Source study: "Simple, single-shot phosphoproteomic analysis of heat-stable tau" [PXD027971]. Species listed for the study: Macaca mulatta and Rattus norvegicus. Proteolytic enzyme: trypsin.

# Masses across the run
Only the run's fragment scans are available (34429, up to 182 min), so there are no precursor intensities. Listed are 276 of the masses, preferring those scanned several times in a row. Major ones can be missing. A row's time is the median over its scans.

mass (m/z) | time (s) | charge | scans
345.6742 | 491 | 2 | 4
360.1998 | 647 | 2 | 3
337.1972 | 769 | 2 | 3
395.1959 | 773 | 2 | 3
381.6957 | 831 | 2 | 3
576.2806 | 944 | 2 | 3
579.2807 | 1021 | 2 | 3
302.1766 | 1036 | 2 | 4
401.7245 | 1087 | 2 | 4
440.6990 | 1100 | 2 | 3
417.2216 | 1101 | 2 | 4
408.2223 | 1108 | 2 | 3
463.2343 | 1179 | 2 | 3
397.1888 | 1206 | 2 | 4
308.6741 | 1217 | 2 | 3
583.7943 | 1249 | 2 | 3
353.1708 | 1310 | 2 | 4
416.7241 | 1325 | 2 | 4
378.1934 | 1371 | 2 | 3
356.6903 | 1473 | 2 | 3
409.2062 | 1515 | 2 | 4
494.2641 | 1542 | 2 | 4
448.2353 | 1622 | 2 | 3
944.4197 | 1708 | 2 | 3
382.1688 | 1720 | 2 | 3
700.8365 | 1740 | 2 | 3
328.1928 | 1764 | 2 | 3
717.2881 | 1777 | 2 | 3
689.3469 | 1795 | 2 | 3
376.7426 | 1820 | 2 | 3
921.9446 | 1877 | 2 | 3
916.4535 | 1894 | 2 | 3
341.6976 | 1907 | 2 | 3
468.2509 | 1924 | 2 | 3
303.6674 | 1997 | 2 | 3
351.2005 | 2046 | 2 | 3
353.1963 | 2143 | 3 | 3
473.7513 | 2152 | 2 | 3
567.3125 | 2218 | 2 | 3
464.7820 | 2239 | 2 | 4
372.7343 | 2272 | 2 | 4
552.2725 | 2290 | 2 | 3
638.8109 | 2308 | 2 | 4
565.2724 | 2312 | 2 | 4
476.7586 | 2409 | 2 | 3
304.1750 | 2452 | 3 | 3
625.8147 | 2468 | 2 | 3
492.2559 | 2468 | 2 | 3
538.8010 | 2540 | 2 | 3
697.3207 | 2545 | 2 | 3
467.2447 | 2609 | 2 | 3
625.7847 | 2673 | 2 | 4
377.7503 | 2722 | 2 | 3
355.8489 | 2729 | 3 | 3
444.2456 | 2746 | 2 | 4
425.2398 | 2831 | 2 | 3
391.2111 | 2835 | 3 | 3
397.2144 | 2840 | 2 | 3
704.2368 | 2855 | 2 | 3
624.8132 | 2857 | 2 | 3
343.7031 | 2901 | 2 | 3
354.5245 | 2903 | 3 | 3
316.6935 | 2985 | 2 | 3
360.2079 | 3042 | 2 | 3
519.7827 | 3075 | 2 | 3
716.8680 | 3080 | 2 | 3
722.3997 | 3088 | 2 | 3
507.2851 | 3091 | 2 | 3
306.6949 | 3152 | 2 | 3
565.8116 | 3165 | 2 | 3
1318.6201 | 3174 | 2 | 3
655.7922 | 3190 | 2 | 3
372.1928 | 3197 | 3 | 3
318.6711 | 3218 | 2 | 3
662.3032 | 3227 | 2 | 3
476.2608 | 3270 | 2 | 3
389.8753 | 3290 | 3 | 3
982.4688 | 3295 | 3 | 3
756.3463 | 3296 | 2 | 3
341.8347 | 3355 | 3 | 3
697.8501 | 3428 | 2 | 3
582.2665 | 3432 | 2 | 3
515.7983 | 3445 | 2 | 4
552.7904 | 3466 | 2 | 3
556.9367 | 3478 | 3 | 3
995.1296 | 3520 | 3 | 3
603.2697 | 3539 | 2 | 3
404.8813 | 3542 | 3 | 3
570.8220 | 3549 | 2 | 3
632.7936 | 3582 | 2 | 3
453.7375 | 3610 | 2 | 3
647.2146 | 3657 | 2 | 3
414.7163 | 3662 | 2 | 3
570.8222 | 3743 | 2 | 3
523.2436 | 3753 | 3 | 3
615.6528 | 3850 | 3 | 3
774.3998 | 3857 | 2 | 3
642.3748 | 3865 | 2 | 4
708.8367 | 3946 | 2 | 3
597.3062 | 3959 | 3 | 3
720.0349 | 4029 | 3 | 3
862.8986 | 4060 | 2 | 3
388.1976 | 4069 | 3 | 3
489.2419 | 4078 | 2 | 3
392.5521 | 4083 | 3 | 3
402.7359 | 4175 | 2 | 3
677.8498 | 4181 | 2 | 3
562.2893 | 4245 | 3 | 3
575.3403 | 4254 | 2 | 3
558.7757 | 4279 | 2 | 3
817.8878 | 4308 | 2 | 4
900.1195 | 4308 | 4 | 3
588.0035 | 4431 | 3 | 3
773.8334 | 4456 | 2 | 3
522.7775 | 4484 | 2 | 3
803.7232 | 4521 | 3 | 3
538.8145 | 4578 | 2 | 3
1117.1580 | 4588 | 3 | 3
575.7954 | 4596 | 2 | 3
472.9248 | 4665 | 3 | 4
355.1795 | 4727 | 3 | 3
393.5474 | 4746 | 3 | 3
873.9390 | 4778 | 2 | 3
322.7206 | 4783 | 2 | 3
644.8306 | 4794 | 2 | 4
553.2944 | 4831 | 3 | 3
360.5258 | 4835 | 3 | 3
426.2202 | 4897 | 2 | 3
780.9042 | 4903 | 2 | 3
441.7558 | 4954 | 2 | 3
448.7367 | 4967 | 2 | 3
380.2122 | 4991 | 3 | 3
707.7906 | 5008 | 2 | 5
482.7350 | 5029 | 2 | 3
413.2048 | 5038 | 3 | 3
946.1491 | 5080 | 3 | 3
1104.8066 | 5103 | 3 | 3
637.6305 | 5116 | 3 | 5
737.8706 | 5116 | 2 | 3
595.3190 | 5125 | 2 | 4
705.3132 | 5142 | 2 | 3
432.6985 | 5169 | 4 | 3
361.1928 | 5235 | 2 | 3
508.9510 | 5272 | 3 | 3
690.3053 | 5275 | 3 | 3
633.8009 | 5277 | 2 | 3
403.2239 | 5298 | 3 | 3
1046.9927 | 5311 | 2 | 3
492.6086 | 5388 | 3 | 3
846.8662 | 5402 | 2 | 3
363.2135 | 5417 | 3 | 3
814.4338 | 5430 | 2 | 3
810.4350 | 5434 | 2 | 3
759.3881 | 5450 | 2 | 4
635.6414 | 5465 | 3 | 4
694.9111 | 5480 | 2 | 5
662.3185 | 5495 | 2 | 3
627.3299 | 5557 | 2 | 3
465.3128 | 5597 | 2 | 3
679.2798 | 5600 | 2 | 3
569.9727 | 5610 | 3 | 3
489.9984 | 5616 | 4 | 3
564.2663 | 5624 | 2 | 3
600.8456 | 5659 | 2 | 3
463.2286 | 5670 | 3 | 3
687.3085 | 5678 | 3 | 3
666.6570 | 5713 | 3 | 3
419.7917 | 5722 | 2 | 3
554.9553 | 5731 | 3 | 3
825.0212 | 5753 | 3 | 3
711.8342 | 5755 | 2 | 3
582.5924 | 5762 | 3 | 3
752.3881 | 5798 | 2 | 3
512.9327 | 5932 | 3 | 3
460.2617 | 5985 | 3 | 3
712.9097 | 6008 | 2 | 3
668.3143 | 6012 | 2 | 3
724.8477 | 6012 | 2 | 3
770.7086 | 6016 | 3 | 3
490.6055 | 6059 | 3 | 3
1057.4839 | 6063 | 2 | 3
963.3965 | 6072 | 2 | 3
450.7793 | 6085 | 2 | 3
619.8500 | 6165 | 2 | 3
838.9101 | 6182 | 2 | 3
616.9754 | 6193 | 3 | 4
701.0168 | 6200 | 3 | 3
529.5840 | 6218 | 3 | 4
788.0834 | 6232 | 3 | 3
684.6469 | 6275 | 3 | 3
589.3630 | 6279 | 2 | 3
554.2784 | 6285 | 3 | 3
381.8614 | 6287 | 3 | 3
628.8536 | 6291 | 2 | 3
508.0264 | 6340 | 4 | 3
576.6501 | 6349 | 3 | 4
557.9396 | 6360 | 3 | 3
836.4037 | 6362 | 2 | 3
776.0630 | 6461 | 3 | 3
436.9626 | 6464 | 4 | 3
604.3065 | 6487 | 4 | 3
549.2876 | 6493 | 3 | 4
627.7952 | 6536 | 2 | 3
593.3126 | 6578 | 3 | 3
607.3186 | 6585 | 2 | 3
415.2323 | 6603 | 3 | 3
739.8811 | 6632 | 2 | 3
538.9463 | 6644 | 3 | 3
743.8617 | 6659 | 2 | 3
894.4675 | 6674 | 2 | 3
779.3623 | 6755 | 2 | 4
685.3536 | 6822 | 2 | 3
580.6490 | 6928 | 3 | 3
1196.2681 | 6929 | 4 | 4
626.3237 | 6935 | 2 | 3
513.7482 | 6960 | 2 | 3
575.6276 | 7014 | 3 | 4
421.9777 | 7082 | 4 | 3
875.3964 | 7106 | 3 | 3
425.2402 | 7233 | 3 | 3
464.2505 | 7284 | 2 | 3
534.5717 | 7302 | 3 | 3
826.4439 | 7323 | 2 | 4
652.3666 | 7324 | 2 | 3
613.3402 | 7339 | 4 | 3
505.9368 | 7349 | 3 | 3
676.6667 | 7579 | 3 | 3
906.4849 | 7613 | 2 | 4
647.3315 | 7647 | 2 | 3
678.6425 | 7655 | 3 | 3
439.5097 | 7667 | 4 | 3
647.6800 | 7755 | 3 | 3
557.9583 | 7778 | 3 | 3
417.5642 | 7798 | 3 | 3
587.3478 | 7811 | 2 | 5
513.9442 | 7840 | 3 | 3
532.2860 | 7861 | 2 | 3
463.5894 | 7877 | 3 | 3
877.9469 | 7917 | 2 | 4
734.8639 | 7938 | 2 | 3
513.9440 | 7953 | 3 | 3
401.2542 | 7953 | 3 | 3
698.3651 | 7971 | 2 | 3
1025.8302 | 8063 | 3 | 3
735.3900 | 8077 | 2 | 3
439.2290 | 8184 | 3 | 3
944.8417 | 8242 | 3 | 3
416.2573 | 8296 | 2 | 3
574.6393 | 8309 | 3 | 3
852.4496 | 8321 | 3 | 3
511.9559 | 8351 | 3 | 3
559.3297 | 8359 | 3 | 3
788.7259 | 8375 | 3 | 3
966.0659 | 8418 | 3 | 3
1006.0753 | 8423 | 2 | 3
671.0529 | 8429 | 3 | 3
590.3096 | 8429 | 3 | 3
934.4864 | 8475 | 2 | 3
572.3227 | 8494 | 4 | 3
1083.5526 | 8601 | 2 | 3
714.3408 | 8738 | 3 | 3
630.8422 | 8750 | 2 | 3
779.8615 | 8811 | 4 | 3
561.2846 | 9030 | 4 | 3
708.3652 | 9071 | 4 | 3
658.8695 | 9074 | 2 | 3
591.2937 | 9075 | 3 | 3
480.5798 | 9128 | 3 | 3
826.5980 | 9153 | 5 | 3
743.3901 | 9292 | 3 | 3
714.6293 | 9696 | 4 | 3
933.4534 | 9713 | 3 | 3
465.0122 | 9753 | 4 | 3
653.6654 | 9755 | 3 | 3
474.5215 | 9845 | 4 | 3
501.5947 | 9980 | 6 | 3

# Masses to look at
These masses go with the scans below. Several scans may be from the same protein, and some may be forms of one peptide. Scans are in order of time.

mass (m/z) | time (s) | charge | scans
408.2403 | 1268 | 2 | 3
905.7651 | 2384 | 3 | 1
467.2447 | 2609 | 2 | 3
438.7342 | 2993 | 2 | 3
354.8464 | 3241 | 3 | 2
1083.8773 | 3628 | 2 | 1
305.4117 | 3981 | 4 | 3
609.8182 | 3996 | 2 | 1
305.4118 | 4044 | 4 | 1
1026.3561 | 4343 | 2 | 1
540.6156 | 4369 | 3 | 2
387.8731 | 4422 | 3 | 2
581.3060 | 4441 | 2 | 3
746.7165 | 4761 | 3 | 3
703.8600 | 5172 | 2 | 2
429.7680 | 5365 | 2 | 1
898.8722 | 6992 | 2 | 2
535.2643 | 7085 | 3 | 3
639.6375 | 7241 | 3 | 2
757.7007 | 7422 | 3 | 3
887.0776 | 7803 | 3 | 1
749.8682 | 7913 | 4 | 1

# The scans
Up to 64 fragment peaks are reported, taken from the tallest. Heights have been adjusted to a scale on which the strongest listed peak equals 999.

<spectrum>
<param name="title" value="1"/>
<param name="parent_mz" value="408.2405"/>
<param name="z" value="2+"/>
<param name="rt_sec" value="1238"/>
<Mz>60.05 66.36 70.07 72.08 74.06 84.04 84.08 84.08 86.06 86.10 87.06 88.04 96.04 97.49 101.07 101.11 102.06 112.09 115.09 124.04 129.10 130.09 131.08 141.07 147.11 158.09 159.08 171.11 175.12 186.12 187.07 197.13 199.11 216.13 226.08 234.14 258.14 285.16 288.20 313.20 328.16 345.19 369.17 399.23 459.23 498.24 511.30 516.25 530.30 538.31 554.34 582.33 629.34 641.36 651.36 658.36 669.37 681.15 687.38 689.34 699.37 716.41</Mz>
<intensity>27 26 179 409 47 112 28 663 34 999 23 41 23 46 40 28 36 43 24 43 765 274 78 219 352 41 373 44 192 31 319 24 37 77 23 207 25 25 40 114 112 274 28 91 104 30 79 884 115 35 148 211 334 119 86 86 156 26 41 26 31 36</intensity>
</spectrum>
Candidates:
1. VGRPTASK, likely, 80%
2. KEPRASK, long shot, 15%
Different peptides fit this precursor.
Interpreted peaks, assuming the first:
mz,ion
60.05,immonium S
70.07,immonium P
72.08,immonium V
74.06,immonium T
84.08,immonium K-NH3
101.11,immonium K
112.09,immonium R-NH3
129.10,a2
130.09,y1-NH3
147.11,y1
216.13,y2-H2O
234.14,y2
313.20,b3
399.23,prec-H2O²⁺
511.30,b5
554.34,a6
582.33,b6
641.36,y6-H2O
651.36,b7-H2O
669.37,b7
699.37,y7-NH3
716.41,y7

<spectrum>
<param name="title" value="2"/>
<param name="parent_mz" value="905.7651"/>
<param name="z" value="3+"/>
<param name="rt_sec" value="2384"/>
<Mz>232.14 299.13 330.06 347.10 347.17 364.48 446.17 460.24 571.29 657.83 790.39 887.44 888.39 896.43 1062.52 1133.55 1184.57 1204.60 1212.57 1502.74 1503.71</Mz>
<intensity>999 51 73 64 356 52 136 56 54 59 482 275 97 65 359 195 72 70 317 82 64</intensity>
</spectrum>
Candidates:
1. SQNRPQGQSTQPSNAAGTNATSASTPR selected as M+1, toss-up, 55%
Interpreted peaks:
mz,ion
299.13,int. PSN
460.24,y4
887.44,y9-NH3
896.43,b8
1062.52,y11
1133.55,y12
1184.57,y24-NH3²⁺
1204.60,y13
1212.57,b11
1502.74,y16

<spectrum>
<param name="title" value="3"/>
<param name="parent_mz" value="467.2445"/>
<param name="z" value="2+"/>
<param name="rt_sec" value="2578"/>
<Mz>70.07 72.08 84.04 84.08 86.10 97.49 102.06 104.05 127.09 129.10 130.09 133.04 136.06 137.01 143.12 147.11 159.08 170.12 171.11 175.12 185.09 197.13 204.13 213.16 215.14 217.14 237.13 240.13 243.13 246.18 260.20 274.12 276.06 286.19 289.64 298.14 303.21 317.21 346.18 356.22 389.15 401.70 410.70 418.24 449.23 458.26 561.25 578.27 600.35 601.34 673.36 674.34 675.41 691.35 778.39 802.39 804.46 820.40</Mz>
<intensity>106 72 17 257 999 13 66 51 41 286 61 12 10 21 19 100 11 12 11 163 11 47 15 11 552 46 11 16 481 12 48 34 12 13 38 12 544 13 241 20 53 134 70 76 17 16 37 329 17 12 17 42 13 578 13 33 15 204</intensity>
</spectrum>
Candidates:
1. LELC[Carbamidomethyl]DKR, near certain, 99%
Interpreted peaks:
mz,ion
84.04,immonium E-H2O
84.08,immonium K-NH3
86.10,immonium L/I
102.06,immonium E
133.04,immonium C(cam)
175.12,y1
215.14,a2
243.13,b2
274.12,int. LC[Carbamidomethyl]
276.06,int. C[Carbamidomethyl]D
286.19,y2-NH3
289.64,y4²⁺
303.21,y2
346.18,y5²⁺
356.22,b3
389.15,int. LC[Carbamidomethyl]D
401.70,y6-H2O²⁺
410.70,y6²⁺
418.24,y3
578.27,y4
691.35,y5
802.39,y6-H2O
820.40,y6

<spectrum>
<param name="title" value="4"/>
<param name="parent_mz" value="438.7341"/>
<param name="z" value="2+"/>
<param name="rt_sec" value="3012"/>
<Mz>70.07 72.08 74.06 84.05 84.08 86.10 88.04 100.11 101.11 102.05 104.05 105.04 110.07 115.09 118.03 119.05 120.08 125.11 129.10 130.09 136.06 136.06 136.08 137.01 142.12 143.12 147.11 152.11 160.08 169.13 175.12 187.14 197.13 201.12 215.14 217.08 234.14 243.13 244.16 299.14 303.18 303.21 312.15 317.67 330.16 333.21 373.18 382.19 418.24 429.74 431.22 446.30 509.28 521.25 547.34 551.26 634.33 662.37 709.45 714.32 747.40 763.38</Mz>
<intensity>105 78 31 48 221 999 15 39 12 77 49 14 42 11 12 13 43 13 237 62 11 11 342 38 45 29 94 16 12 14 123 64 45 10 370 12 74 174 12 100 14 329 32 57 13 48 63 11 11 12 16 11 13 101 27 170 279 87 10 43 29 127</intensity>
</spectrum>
Against scan 3, this peptide measures about 57.02 Da lighter. Recurring here: that scan's b2, y1, y2 and y3. Shifted by that mass, divided by the ion's charge: that scan's y4 to 521.25, y5 to 634.33, y5²⁺ to 317.67, y6 to 763.38.
Candidates:
1. LELCDKR, near certain, 99%
Interpreted peaks:
mz,ion
84.05,immonium E-H2O
84.08,immonium K-NH3
86.10,immonium L/I
88.04,immonium D
101.11,immonium K
102.05,immonium E
175.12,y1
215.14,a2
243.13,b2
303.21,y2
317.67,y5²⁺
373.18,y6-H2O²⁺
418.24,y3
521.25,y4
634.33,y5
763.38,y6

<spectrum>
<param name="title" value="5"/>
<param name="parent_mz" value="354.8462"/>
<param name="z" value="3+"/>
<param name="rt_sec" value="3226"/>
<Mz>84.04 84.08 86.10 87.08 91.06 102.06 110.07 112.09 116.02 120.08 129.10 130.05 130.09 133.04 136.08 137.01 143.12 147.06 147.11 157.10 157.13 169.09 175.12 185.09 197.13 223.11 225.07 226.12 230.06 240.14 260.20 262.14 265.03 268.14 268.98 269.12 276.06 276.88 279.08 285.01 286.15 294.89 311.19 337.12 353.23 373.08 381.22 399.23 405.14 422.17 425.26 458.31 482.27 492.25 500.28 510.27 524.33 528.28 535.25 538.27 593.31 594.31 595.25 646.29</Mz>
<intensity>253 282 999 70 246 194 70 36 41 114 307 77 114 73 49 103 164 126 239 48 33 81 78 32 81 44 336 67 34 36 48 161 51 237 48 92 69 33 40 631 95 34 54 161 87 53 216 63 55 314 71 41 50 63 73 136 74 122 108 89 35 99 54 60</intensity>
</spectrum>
Candidates:
1. ERLELC[Carbamidomethyl]DK, near certain, 99%
Interpreted peaks:
mz,ion
84.04,immonium E-H2O
84.08,immonium K-NH3
86.10,immonium L/I
102.06,a1
112.09,immonium R-NH3
129.10,y1-H2O
130.09,y1-NH3
133.04,immonium C(cam)
147.11,y1
262.14,y2
268.14,b2-H2O
269.12,b2-NH3
286.15,b2
381.22,b3-H2O
399.23,b3
405.14,y3-NH3
422.17,y3
500.28,a4
510.27,b4-H2O
528.28,b4
535.25,y4
646.29,y5-H2O

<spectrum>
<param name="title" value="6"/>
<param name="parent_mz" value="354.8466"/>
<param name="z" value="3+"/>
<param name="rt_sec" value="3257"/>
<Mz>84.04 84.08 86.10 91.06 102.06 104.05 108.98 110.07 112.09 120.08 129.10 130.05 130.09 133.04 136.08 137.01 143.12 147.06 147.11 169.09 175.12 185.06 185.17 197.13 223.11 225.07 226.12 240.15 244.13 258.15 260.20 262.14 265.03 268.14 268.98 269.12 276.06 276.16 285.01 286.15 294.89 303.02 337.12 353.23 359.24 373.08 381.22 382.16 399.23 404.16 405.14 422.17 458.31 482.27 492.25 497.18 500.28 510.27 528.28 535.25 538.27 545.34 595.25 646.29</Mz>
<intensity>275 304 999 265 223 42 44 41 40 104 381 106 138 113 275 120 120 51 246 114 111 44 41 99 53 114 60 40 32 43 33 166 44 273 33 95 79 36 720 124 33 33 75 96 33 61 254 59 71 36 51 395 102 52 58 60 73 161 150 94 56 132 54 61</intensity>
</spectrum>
The same precursor as scan 5. Shared peaks include scan 5's b2, b3, b4, y1, y2, y3 and y4.
Candidates:
1. ERLELC[Carbamidomethyl]DK, near certain, 99%
Interpreted peaks:
mz,ion
84.04,immonium E-H2O
84.08,immonium K-NH3
86.10,immonium L/I
102.06,a1
112.09,immonium R-NH3
129.10,y1-H2O
130.09,y1-NH3
133.04,immonium C(cam)
147.11,y1
244.13,y2-H2O
262.14,y2
268.14,b2-H2O
269.12,b2-NH3
276.06,int. C[Carbamidomethyl]D
286.15,b2
381.22,b3-H2O
399.23,b3
404.16,y3-H2O
405.14,y3-NH3
422.17,y3
500.28,a4
510.27,b4-H2O
528.28,b4
535.25,y4
646.29,y5-H2O

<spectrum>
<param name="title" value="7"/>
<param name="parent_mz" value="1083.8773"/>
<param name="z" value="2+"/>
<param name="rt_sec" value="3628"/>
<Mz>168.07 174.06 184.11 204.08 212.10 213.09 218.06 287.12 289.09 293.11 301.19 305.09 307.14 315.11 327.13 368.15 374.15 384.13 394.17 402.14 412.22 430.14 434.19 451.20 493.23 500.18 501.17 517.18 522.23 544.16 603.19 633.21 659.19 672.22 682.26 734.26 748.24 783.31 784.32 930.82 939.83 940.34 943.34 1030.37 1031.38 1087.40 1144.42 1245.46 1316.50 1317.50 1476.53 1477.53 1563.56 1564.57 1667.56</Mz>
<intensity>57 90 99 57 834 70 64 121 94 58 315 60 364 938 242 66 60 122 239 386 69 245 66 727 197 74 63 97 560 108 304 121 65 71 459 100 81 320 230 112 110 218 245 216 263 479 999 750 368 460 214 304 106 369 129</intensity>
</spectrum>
Candidates:
1. M[Oxidation]DPNC[Carbamidomethyl]SC[Carbamidomethyl]AAGGSC[Carbamidomethyl]TC[Carbamidomethyl]AGSC[Carbamidomethyl]K, near certain, 99%
Interpreted peaks:
mz,ion
305.09,int. GSC[Carbamidomethyl]
307.14,y2
327.13,int. DPN
394.17,y3
451.20,y4
522.23,y5
682.26,y6
783.31,y7
943.34,y8
1030.37,y9
1031.38,y9 iso1
1087.40,y10
1144.42,y11

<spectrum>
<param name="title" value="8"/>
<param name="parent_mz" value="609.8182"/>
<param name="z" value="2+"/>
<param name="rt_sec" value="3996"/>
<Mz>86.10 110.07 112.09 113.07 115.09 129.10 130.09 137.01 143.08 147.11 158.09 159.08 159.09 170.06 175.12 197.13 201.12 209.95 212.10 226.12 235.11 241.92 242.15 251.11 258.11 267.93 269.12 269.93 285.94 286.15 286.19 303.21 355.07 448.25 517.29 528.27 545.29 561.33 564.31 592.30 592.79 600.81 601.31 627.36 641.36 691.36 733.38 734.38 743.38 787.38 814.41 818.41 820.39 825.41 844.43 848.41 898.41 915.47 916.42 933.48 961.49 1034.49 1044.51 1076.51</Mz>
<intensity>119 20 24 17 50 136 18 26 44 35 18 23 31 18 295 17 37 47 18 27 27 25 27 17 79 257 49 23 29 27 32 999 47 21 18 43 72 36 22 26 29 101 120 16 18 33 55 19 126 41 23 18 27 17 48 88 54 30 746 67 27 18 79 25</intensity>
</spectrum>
Against scan 6, this peptide measures about 156.10 Da heavier. The peaks in common include that scan's b2 and b4. Moved by the same mass: that scan's y1 to 303.21 (y2 here), y4 to 691.36 (y5 here).
Candidates:
1. ERLELC[Carbamidomethyl]DKR, near certain, 99%
Interpreted peaks:
mz,ion
86.10,immonium L/I
112.09,immonium R-NH3
158.09,y1-NH3
175.12,y1
269.12,b2-NH3
286.15,b2
286.19,y2-NH3
303.21,y2
528.27,b4
545.29,y8²⁺
600.81,prec-H2O²⁺
601.31,prec-NH3²⁺
641.36,b5
691.36,y5
820.39,y6
898.41,b7-H2O
915.47,y7-H2O
916.42,b7
933.48,y7
1044.51,b8
Probably mixed in: AADLDGDLTATR [z=2] - b2 143.08, b3 258.11, y4 448.25, y5 561.33, y7 733.38, y8 848.41, y9 961.49, y10 1076.51

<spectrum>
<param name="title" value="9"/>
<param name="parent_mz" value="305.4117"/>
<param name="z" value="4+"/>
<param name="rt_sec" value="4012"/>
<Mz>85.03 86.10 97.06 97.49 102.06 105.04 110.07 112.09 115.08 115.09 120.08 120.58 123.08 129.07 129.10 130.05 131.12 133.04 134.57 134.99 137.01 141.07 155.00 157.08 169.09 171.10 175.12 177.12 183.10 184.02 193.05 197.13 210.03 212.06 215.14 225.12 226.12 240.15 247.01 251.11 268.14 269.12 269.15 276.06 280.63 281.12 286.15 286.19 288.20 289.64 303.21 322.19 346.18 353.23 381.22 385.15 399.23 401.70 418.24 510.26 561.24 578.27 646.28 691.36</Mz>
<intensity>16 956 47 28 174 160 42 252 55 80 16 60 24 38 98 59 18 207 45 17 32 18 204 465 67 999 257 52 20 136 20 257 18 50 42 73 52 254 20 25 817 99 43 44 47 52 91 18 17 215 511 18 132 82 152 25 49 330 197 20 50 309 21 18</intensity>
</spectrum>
Same neutral mass as scan 8, at another charge and at about the same time. Recurring here: that scan's b2, y1, y2 and y5.
Candidates:
1. ERLELC[Carbamidomethyl]DKR, near certain, 99%
Interpreted peaks:
mz,ion
86.10,immonium L/I
102.06,a1
112.09,immonium R-NH3
133.04,immonium C(cam)
134.57,b2-H2O²⁺
175.12,y1
268.14,b2-H2O
269.12,b2-NH3
276.06,int. C[Carbamidomethyl]D
280.63,y4-H2O²⁺
281.12,y4-NH3²⁺
286.15,b2
286.19,y2-NH3
289.64,y4²⁺
303.21,y2
346.18,y5²⁺
381.22,b3-H2O
399.23,b3
401.70,y6-H2O²⁺
418.24,y3
510.26,b4-H2O
561.24,y4-NH3
578.27,y4
691.36,y5

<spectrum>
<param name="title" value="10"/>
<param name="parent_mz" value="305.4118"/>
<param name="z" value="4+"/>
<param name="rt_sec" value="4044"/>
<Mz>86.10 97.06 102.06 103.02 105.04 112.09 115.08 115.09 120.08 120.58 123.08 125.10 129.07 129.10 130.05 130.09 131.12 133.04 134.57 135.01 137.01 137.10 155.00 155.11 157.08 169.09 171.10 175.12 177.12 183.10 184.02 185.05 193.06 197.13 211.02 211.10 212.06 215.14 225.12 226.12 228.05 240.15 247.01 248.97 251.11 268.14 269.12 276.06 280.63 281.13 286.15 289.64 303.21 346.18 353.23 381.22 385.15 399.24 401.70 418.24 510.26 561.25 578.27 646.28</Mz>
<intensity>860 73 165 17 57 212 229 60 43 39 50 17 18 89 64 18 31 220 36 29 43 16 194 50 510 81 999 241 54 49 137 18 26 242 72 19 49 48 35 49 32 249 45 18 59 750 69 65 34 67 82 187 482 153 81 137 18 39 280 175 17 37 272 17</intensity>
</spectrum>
The same precursor as scan 9. Recurring here: scan 9's b2, b3, y1, y2, y3, y4, y4²⁺ and y5²⁺.
Candidates:
1. ERLELC[Carbamidomethyl]DKR, near certain, 99%
Interpreted peaks:
mz,ion
86.10,immonium L/I
102.06,a1
112.09,immonium R-NH3
133.04,immonium C(cam)
134.57,b2-H2O²⁺
175.12,y1
268.14,b2-H2O
269.12,b2-NH3
276.06,int. C[Carbamidomethyl]D
280.63,y4-H2O²⁺
281.13,y4-NH3²⁺
286.15,b2
289.64,y4²⁺
303.21,y2
346.18,y5²⁺
381.22,b3-H2O
399.24,b3
401.70,y6-H2O²⁺
418.24,y3
510.26,b4-H2O
561.25,y4-NH3
578.27,y4

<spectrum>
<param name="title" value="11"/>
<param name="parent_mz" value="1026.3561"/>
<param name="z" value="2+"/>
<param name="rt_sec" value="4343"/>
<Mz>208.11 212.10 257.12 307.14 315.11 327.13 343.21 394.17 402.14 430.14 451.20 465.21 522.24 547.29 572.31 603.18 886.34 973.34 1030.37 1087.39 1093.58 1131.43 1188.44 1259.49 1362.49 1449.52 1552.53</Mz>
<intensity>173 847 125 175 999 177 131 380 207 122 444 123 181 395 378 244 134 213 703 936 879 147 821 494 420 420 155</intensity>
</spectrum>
Candidates:
1. DPN[Deamidated]C[Carbamidomethyl]SC[Carbamidomethyl]ATGGSC[Carbamidomethyl]TC[Carbamidomethyl]AGSC[Carbamidomethyl]K selected as M+1, likely, 65%
2. DPNC[Carbamidomethyl]SC[Carbamidomethyl]ATGGSC[Carbamidomethyl]TC[Carbamidomethyl]AGSC[Carbamidomethyl]K selected as M+2, long shot, 25%
A deamidated peptide is hard to tell from a heavier isotope of the unmodified one.
Interpreted peaks, assuming the first:
mz,ion
307.14,y2
394.17,y3
451.20,y4
522.24,y5
1030.37,y9
1087.39,y10

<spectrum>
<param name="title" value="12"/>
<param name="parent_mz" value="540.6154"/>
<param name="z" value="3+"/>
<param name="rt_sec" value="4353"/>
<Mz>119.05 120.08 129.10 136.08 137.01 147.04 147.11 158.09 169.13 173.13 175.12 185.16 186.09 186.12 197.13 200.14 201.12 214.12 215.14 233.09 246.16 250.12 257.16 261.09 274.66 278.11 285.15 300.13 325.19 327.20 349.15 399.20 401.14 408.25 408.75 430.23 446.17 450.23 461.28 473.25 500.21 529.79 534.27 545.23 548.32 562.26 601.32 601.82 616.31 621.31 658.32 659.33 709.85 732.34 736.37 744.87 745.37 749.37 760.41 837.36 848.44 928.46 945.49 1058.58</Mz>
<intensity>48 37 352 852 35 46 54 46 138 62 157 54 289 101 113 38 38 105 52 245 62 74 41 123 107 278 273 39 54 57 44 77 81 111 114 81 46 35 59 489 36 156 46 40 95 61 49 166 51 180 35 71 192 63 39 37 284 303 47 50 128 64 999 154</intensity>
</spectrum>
Candidates:
1. YNANVLPVQC[Carbamidomethyl]TGKR, near certain, 99%
Interpreted peaks:
mz,ion
136.08,immonium Y
158.09,y1-NH3
169.13,int. PV-CO
175.12,y1
186.09,int. NA
186.12,int. GK
197.13,int. PV
214.12,int. NV
250.12,a2
261.09,b2-NH3
278.11,b2
285.15,int. ANV
300.13,int. NAN
325.19,int. PVQ
327.20,int. NVL
349.15,b3
399.20,int. NANV
446.17,b4-NH3
461.28,y4
473.25,y8²⁺
529.79,y9²⁺
545.23,b5-NH3
562.26,b5
621.31,y5
658.32,b6-NH3
732.34,y6-NH3
749.37,y6
848.44,y7
928.46,y8-NH3
945.49,y8
1058.58,y9

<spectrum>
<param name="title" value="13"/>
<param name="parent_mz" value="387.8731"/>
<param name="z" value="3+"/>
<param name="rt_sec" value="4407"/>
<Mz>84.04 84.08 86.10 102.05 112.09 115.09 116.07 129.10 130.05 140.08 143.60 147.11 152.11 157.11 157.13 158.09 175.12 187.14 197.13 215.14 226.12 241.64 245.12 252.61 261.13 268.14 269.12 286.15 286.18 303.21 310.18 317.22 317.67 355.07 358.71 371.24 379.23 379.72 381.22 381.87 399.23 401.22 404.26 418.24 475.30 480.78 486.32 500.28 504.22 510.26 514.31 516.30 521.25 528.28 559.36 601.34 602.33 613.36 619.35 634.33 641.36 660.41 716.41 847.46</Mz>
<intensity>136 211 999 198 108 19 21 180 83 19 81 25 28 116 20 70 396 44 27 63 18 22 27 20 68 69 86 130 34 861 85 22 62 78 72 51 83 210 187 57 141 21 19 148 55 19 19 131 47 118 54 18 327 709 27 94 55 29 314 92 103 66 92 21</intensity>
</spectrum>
Against scan 9, this peptide measures about 57.02 Da lighter. Shared peaks include that scan's b2, b3, y1, y2 and y3. Shifted by that mass, divided by the ion's charge: that scan's y4 to 521.25, y4²⁺ to 261.13, y5 to 634.33, y5²⁺ to 317.67.
Candidates:
1. ERLELCDKR, near certain, 99%
Interpreted peaks:
mz,ion
84.04,immonium E-H2O
84.08,immonium K-NH3
86.10,immonium L/I
102.05,a1
112.09,immonium R-NH3
143.60,y2-NH3²⁺
152.11,y2²⁺
157.11,y1-H2O
158.09,y1-NH3
175.12,y1
252.61,y4-NH3²⁺
261.13,y4²⁺
268.14,b2-H2O
269.12,b2-NH3
286.15,b2
286.18,y2-NH3
303.21,y2
317.67,y5²⁺
371.24,a3
381.22,b3-H2O
381.87,prec-H2O³⁺
399.23,b3
418.24,y3
500.28,a4
504.22,y4-NH3
510.26,b4-H2O
521.25,y4
528.28,b4
613.36,a5
634.33,y5
641.36,b5

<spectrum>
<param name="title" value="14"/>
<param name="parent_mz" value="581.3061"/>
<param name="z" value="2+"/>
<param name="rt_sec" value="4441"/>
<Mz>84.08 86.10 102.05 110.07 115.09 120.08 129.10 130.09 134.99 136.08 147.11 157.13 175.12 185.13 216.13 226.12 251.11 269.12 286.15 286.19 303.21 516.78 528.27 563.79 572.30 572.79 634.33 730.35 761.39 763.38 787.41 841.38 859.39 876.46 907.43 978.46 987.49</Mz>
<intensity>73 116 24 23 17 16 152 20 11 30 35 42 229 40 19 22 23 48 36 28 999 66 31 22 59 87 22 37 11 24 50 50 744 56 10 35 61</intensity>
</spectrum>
The same neutral mass as scan 13, at another charge. The peaks in common include that scan's b2, b4, y1, y2 and y5.
Candidates:
1. ERLELCDKR, near certain, 99%
Interpreted peaks:
mz,ion
84.08,immonium K-NH3
86.10,immonium L/I
102.05,a1
175.12,y1
269.12,b2-NH3
286.15,b2
286.19,y2-NH3
303.21,y2
516.78,y8²⁺
528.27,b4
572.30,prec-H2O²⁺
572.79,prec-NH3²⁺
634.33,y5
763.38,y6
841.38,b7-H2O
859.39,b7
876.46,y7
987.49,b8

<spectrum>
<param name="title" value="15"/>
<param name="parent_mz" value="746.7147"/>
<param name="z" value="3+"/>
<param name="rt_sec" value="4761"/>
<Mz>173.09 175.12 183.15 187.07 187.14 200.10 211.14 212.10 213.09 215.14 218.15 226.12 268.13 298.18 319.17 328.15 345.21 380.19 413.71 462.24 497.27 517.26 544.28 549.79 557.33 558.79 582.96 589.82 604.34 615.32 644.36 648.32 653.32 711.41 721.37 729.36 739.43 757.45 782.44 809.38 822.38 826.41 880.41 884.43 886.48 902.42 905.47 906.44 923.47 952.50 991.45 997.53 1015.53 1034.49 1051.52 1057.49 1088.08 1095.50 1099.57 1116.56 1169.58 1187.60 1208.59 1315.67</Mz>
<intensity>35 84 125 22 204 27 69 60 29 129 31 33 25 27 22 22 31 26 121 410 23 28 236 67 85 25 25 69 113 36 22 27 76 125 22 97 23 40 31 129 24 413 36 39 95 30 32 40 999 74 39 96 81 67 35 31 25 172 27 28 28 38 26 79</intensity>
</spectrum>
Candidates:
1. TLDKVSLEETAQPPNAPQGSR, near certain, 99%
Interpreted peaks:
mz,ion
173.09,int. TA
175.12,y1
187.14,a2
200.10,int. AQ
212.10,int. PN
215.14,b2
226.12,int. QP
319.17,y3
380.19,int. PPNA
413.71,y8²⁺
462.24,y9²⁺
517.26,y10-H2O²⁺
544.28,y5
549.79,b10-H2O²⁺
557.33,b5
558.79,b10²⁺
615.32,y6
644.36,b6
729.36,y7
739.43,b7-H2O
757.45,b7
809.38,y8-NH3
826.41,y8
886.48,b8
906.44,y9-NH3
923.47,y9
1015.53,b9
1034.49,y10-NH3
1051.52,y10
1116.56,b10
1187.60,b11
1315.67,b12

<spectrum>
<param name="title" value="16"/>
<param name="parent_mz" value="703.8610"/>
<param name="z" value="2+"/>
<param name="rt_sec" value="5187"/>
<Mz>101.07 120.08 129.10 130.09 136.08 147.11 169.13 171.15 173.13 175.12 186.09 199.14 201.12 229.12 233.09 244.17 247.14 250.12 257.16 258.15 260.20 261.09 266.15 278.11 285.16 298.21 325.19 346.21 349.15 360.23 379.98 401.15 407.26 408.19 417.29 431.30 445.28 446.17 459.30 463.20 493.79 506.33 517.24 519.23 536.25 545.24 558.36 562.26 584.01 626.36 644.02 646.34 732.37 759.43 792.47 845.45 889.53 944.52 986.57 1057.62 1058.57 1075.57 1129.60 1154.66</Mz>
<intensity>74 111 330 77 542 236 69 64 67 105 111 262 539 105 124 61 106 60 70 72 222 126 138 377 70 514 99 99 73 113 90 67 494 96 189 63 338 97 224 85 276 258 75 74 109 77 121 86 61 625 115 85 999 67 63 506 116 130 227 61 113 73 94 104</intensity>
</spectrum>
Compared with scan 12, this peptide measures about 213.12 Da lighter. Shared peaks include scan 12's b2, b3 and b5. Shifted by that mass: that scan's y5 to 408.19 (y4 here), y6 to 536.25 (y5 here), y8 to 732.37 (y7 here), y9 to 845.45 (y8 here).
Candidates:
1. YNANVLPVQCTGK, near certain, 99%
Interpreted peaks:
mz,ion
101.07,immonium Q
129.10,y1-H2O
130.09,y1-NH3
136.08,immonium Y
147.11,y1
250.12,a2
261.09,b2-NH3
278.11,b2
285.16,int. ANV
325.19,int. PVQ
349.15,b3
408.19,y4
446.17,b4-NH3
463.20,b4
519.23,y5-NH3
536.25,y5
545.24,b5-NH3
562.26,b5
732.37,y7
845.45,y8
944.52,y9
1058.57,y10
1129.60,y11

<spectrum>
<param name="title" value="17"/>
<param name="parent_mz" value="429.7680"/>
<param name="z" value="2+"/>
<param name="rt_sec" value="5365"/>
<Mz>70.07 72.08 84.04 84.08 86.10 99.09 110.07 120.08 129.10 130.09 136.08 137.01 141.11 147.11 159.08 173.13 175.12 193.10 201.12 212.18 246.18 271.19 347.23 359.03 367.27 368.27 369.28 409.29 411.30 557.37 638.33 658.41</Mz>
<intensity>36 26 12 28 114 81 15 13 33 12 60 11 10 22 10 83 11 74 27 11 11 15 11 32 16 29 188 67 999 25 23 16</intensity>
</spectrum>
Candidates:
1. SLTPLSLK, near certain, 99%
Interpreted peaks:
mz,ion
70.07,immonium P
84.08,immonium K-NH3
86.10,immonium L/I
129.10,y1-H2O
130.09,y1-NH3
147.11,y1
173.13,a2
201.12,b2
347.23,y3
557.37,y5
658.41,y6

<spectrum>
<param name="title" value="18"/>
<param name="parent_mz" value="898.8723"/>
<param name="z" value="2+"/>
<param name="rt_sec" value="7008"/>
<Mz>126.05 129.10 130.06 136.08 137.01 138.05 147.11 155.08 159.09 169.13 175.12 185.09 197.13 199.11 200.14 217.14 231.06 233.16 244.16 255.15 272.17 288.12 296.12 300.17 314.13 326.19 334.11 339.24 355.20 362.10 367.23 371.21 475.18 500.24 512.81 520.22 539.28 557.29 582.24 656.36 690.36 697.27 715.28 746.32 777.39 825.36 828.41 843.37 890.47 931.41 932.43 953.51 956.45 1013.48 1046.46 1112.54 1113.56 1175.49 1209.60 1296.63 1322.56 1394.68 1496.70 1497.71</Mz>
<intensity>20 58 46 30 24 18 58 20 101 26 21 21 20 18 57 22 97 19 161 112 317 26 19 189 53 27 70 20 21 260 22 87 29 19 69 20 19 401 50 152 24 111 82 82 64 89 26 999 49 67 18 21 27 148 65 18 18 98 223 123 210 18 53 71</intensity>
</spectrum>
Candidates:
1. DDMIFEDCGDVPSEPK, near certain, 99%
Interpreted peaks:
mz,ion
129.10,y1-H2O
147.11,y1
231.06,b2
244.16,y2
296.12,int. PSE-H2O
314.13,int. PSE
334.11,a3
355.20,y3-H2O
362.10,b3
475.18,b4
539.28,y5-H2O
557.29,y5
656.36,y6
828.41,y8
931.41,y9
1175.49,y11
1322.56,y12

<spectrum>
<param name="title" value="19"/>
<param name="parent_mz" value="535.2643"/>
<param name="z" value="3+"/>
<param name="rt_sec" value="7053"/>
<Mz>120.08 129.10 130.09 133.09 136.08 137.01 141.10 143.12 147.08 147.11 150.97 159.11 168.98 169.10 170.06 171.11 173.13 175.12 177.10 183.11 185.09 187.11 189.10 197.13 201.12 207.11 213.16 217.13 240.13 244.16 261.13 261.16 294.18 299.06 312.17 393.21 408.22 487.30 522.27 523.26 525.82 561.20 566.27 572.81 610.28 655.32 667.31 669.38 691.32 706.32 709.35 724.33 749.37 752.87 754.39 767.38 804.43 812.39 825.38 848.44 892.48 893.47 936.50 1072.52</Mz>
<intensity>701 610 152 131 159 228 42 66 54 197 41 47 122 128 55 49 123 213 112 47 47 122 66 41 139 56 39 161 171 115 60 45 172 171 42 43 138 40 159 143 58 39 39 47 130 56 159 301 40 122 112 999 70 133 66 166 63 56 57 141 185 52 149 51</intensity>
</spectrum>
Candidates: no peptide assigned

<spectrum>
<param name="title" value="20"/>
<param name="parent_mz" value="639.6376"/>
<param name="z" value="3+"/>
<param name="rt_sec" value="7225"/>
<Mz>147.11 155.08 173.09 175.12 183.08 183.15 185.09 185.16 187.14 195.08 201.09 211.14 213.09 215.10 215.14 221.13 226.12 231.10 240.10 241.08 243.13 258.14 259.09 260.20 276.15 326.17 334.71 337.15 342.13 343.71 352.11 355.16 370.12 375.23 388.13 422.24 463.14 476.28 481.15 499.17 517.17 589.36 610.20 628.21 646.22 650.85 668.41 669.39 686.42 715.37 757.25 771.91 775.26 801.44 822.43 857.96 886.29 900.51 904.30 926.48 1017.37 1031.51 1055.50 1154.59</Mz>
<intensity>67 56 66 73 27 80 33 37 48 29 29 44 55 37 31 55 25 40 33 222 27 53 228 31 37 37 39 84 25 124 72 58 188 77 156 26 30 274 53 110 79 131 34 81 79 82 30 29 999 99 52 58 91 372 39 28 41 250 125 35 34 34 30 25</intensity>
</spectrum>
Candidates:
1. EEEEEEELVDPLTTVR, near certain, 99%
Interpreted peaks:
mz,ion
175.12,y1
183.15,int. PL-CO
185.09,int. DP-CO
187.14,int. LT-CO
211.14,int. PL
213.09,int. DP
215.10,int. VD
215.14,int. LT
231.10,a2
241.08,b2-H2O
243.13,int. EL
259.09,b2
326.17,int. DPL
334.71,y6-H2O²⁺
343.71,y6²⁺
370.12,b3-H2O
375.23,y3
388.13,b3
476.28,y4
499.17,b4-H2O
517.17,b4
589.36,y5
628.21,b5-H2O
646.22,b5
668.41,y6-H2O
669.39,y6-NH3
686.42,y6
757.25,b6-H2O
775.26,b6
801.44,y7
886.29,b7-H2O
900.51,y8
904.30,b7

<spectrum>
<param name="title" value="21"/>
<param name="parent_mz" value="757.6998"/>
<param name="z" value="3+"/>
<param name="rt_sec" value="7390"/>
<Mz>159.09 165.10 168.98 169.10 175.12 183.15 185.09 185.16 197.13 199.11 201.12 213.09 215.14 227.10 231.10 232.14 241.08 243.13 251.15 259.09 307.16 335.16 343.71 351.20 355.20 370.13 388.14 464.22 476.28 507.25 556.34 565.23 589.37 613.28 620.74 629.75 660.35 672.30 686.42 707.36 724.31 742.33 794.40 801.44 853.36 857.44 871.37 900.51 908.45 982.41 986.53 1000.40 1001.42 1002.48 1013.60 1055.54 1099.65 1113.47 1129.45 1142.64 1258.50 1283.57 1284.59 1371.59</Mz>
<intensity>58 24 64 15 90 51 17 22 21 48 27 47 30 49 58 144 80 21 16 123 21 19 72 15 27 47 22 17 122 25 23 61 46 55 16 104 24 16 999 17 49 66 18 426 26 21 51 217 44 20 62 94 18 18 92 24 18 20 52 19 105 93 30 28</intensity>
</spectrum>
Relative to scan 20, this peptide measures about 354.19 Da heavier. Shared peaks include scan 20's y1, y4, y5, y6, y6²⁺, y7 and y8. Moved by the same mass: that scan's b2 to 613.28 (b5 here), b3 to 742.33 (b6 here), b4 to 871.37 (b7 here), b5 to 1000.40 (b8 here), b6 to 1129.45 (b9 here).
Candidates:
1. PEKEEEEEEELVDPLTTVR, near certain, 99%
Interpreted peaks:
mz,ion
169.10,b3-H2O²⁺
175.12,y1
185.09,int. DP-CO
197.13,int. LT-H2O
199.11,a2
201.12,int. TV
213.09,int. DP
215.14,int. LT
227.10,b2
231.10,int. EE-CO
241.08,int. EE-H2O
243.13,int. EL
259.09,int. EE
343.71,y6²⁺
355.20,b3
370.13,int. EEE-H2O
388.14,int. EEE
476.28,y4
565.23,b9²⁺
589.37,y5
613.28,b5
620.74,b10-H2O²⁺
629.75,b10²⁺
686.42,y6
724.31,b6-H2O
742.33,b6
801.44,y7
853.36,b7-H2O
871.37,b7
900.51,y8
982.41,b8-H2O
1000.40,b8
1013.60,y9
1129.45,b9
1142.64,y10
1258.50,b10
1371.59,b11

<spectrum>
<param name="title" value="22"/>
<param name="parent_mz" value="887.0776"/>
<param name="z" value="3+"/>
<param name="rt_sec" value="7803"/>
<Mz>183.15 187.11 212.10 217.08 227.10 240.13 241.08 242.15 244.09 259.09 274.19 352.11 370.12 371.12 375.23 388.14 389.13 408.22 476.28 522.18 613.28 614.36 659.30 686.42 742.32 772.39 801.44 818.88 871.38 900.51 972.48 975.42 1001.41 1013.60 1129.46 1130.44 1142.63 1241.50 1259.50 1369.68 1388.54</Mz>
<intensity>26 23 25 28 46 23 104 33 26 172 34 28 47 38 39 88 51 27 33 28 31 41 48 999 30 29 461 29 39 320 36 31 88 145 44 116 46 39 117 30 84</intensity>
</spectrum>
Compared with scan 21, the neutral mass is about 388.13 Da heavier. The peaks in common include that scan's y4, y6, y7, y8, y9 and y10. Shifted by that mass: scan 21's b5 to 1001.41 (b9 here), b6 to 1130.44 (b10 here), b7 to 1259.50 (b11 here), b8 to 1388.54 (b12 here).
Candidates:
1. ESGDPEKEEEEEEELVDPLTTVR, near certain, 99%
Interpreted peaks:
mz,ion
217.08,b2
227.10,int. PE
241.08,int. EE-H2O
259.09,int. EE
274.19,y2
370.12,int. EEE-H2O
371.12,b4-H2O
375.23,y3
388.14,int. EEE
389.13,b4
476.28,y4
686.42,y6
742.32,int. PEKEEE
801.44,y7
900.51,y8
1001.41,b9
1013.60,y9
1130.44,b10
1142.63,y10
1241.50,b11-H2O
1259.50,b11
1388.54,b12

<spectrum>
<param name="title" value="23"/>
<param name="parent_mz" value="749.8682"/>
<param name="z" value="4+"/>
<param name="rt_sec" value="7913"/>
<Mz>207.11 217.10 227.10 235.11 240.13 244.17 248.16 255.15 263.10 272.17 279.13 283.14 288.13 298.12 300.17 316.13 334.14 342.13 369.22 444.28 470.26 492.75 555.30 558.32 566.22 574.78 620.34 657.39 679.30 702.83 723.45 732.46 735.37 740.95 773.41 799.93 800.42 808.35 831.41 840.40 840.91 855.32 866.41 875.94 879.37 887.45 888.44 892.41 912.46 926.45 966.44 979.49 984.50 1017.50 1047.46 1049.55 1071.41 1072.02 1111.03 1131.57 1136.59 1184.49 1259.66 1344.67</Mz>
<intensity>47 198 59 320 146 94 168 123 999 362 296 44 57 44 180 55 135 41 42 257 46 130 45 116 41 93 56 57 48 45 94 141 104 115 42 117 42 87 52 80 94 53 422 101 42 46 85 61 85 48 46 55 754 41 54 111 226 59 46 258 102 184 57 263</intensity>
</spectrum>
Candidates:
1. FDAPEDSHLEKEPLEKFPDDVNPVTK, very likely, 90%
Interpreted peaks:
mz,ion
227.10,int. PE
235.11,a2
248.16,y2
263.10,b2
316.13,b3-H2O
334.14,b3
342.13,int. PED
444.28,y4
492.75,y9²⁺
558.32,y5
566.22,int. PEDSH
657.39,y6
679.30,int. PEDSHL
799.93,y14²⁺
887.45,y8
888.44,y23³⁺
984.50,y9
1049.55,y18²⁺
1131.57,y10
1259.66,y11

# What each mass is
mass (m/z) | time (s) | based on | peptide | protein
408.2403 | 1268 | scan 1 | VGRPTASK (uncertain) | NUCKS1, if the peptide is right
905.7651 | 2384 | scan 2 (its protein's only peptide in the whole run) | SQNRPQGQSTQPSNAAGTNATSASTPR selected as M+1 (uncertain) | UBQLN2, if the peptide is right (rests on one peptide)
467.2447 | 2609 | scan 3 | LELC[Carbamidomethyl]DKR | Cytochrome b-c1 complex subunit 6 (G7MGR1)
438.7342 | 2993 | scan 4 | LELCDKR | Cytochrome b-c1 complex subunit 6 (G7MGR1)
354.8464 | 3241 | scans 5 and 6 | ERLELC[Carbamidomethyl]DK | Cytochrome b-c1 complex subunit 6 (G7MGR1)
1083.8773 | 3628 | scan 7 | M[Oxidation]DPNC[Carbamidomethyl]SC[Carbamidomethyl]AAGGSC[Carbamidomethyl]TC[Carbamidomethyl]AGSC[Carbamidomethyl]K | a variant or close relative of Metallothionein (A0A8J8XCC6)
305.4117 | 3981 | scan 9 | ERLELC[Carbamidomethyl]DKR | Cytochrome b-c1 complex subunit 6 (G7MGR1)
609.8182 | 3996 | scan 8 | ERLELC[Carbamidomethyl]DKR | Cytochrome b-c1 complex subunit 6 (G7MGR1)
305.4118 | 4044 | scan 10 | ERLELC[Carbamidomethyl]DKR | Cytochrome b-c1 complex subunit 6 (G7MGR1)
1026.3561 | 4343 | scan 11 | DPN[Deamidated]C[Carbamidomethyl]SC[Carbamidomethyl]ATGGSC[Carbamidomethyl]TC[Carbamidomethyl]AGSC[Carbamidomethyl]K selected as M+1 (uncertain) | Metallothionein (A0A8J8XCC6)
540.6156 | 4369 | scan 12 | YNANVLPVQC[Carbamidomethyl]TGKR | Sodium/potassium-transporting ATPase subunit beta (G7MFA0)
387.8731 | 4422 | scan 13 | ERLELCDKR | Cytochrome b-c1 complex subunit 6 (G7MGR1)
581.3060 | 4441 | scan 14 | ERLELCDKR | Cytochrome b-c1 complex subunit 6 (G7MGR1)
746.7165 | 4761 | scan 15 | TLDKVSLEETAQPPNAPQGSR | PYM1
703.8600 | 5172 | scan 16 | YNANVLPVQCTGK | Sodium/potassium-transporting ATPase subunit beta (G7MFA0)
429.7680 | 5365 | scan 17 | SLTPLSLK | NYAP2
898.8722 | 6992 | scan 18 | DDMIFEDCGDVPSEPK | Sodium/potassium-transporting ATPase subunit beta (G7MFA0)
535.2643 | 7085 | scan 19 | no label | -
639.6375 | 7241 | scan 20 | EEEEEEELVDPLTTVR | Cytochrome b-c1 complex subunit 6 (G7MGR1)
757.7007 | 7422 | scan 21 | PEKEEEEEEELVDPLTTVR | Cytochrome b-c1 complex subunit 6 (G7MGR1)
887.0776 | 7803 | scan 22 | ESGDPEKEEEEEEELVDPLTTVR | Cytochrome b-c1 complex subunit 6 (G7MGR1)
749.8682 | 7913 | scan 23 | FDAPEDSHLEKEPLEKFPDDVNPVTK | SDHAF4

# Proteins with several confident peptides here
- Scans 3, 4, 5, 6, 8, 9, 10, 13, 14, 20, 21 and 22: 6 peptides of Cytochrome b-c1 complex subunit 6 (EGK_00714, G7MGR1). These scans cover residues 12-34 and 48-56 of its 91 residues.
- Scans 7 and 11: 2 peptides of Metallothionein (EGK_02835, A0A8J8XCC6) or of its close relatives.
- Scans 12, 16 and 18: 3 peptides of Sodium/potassium-transporting ATPase subunit beta (EGK_01942, G7MFA0). These scans cover residues 119-134 and 206-219 of its 305 residues.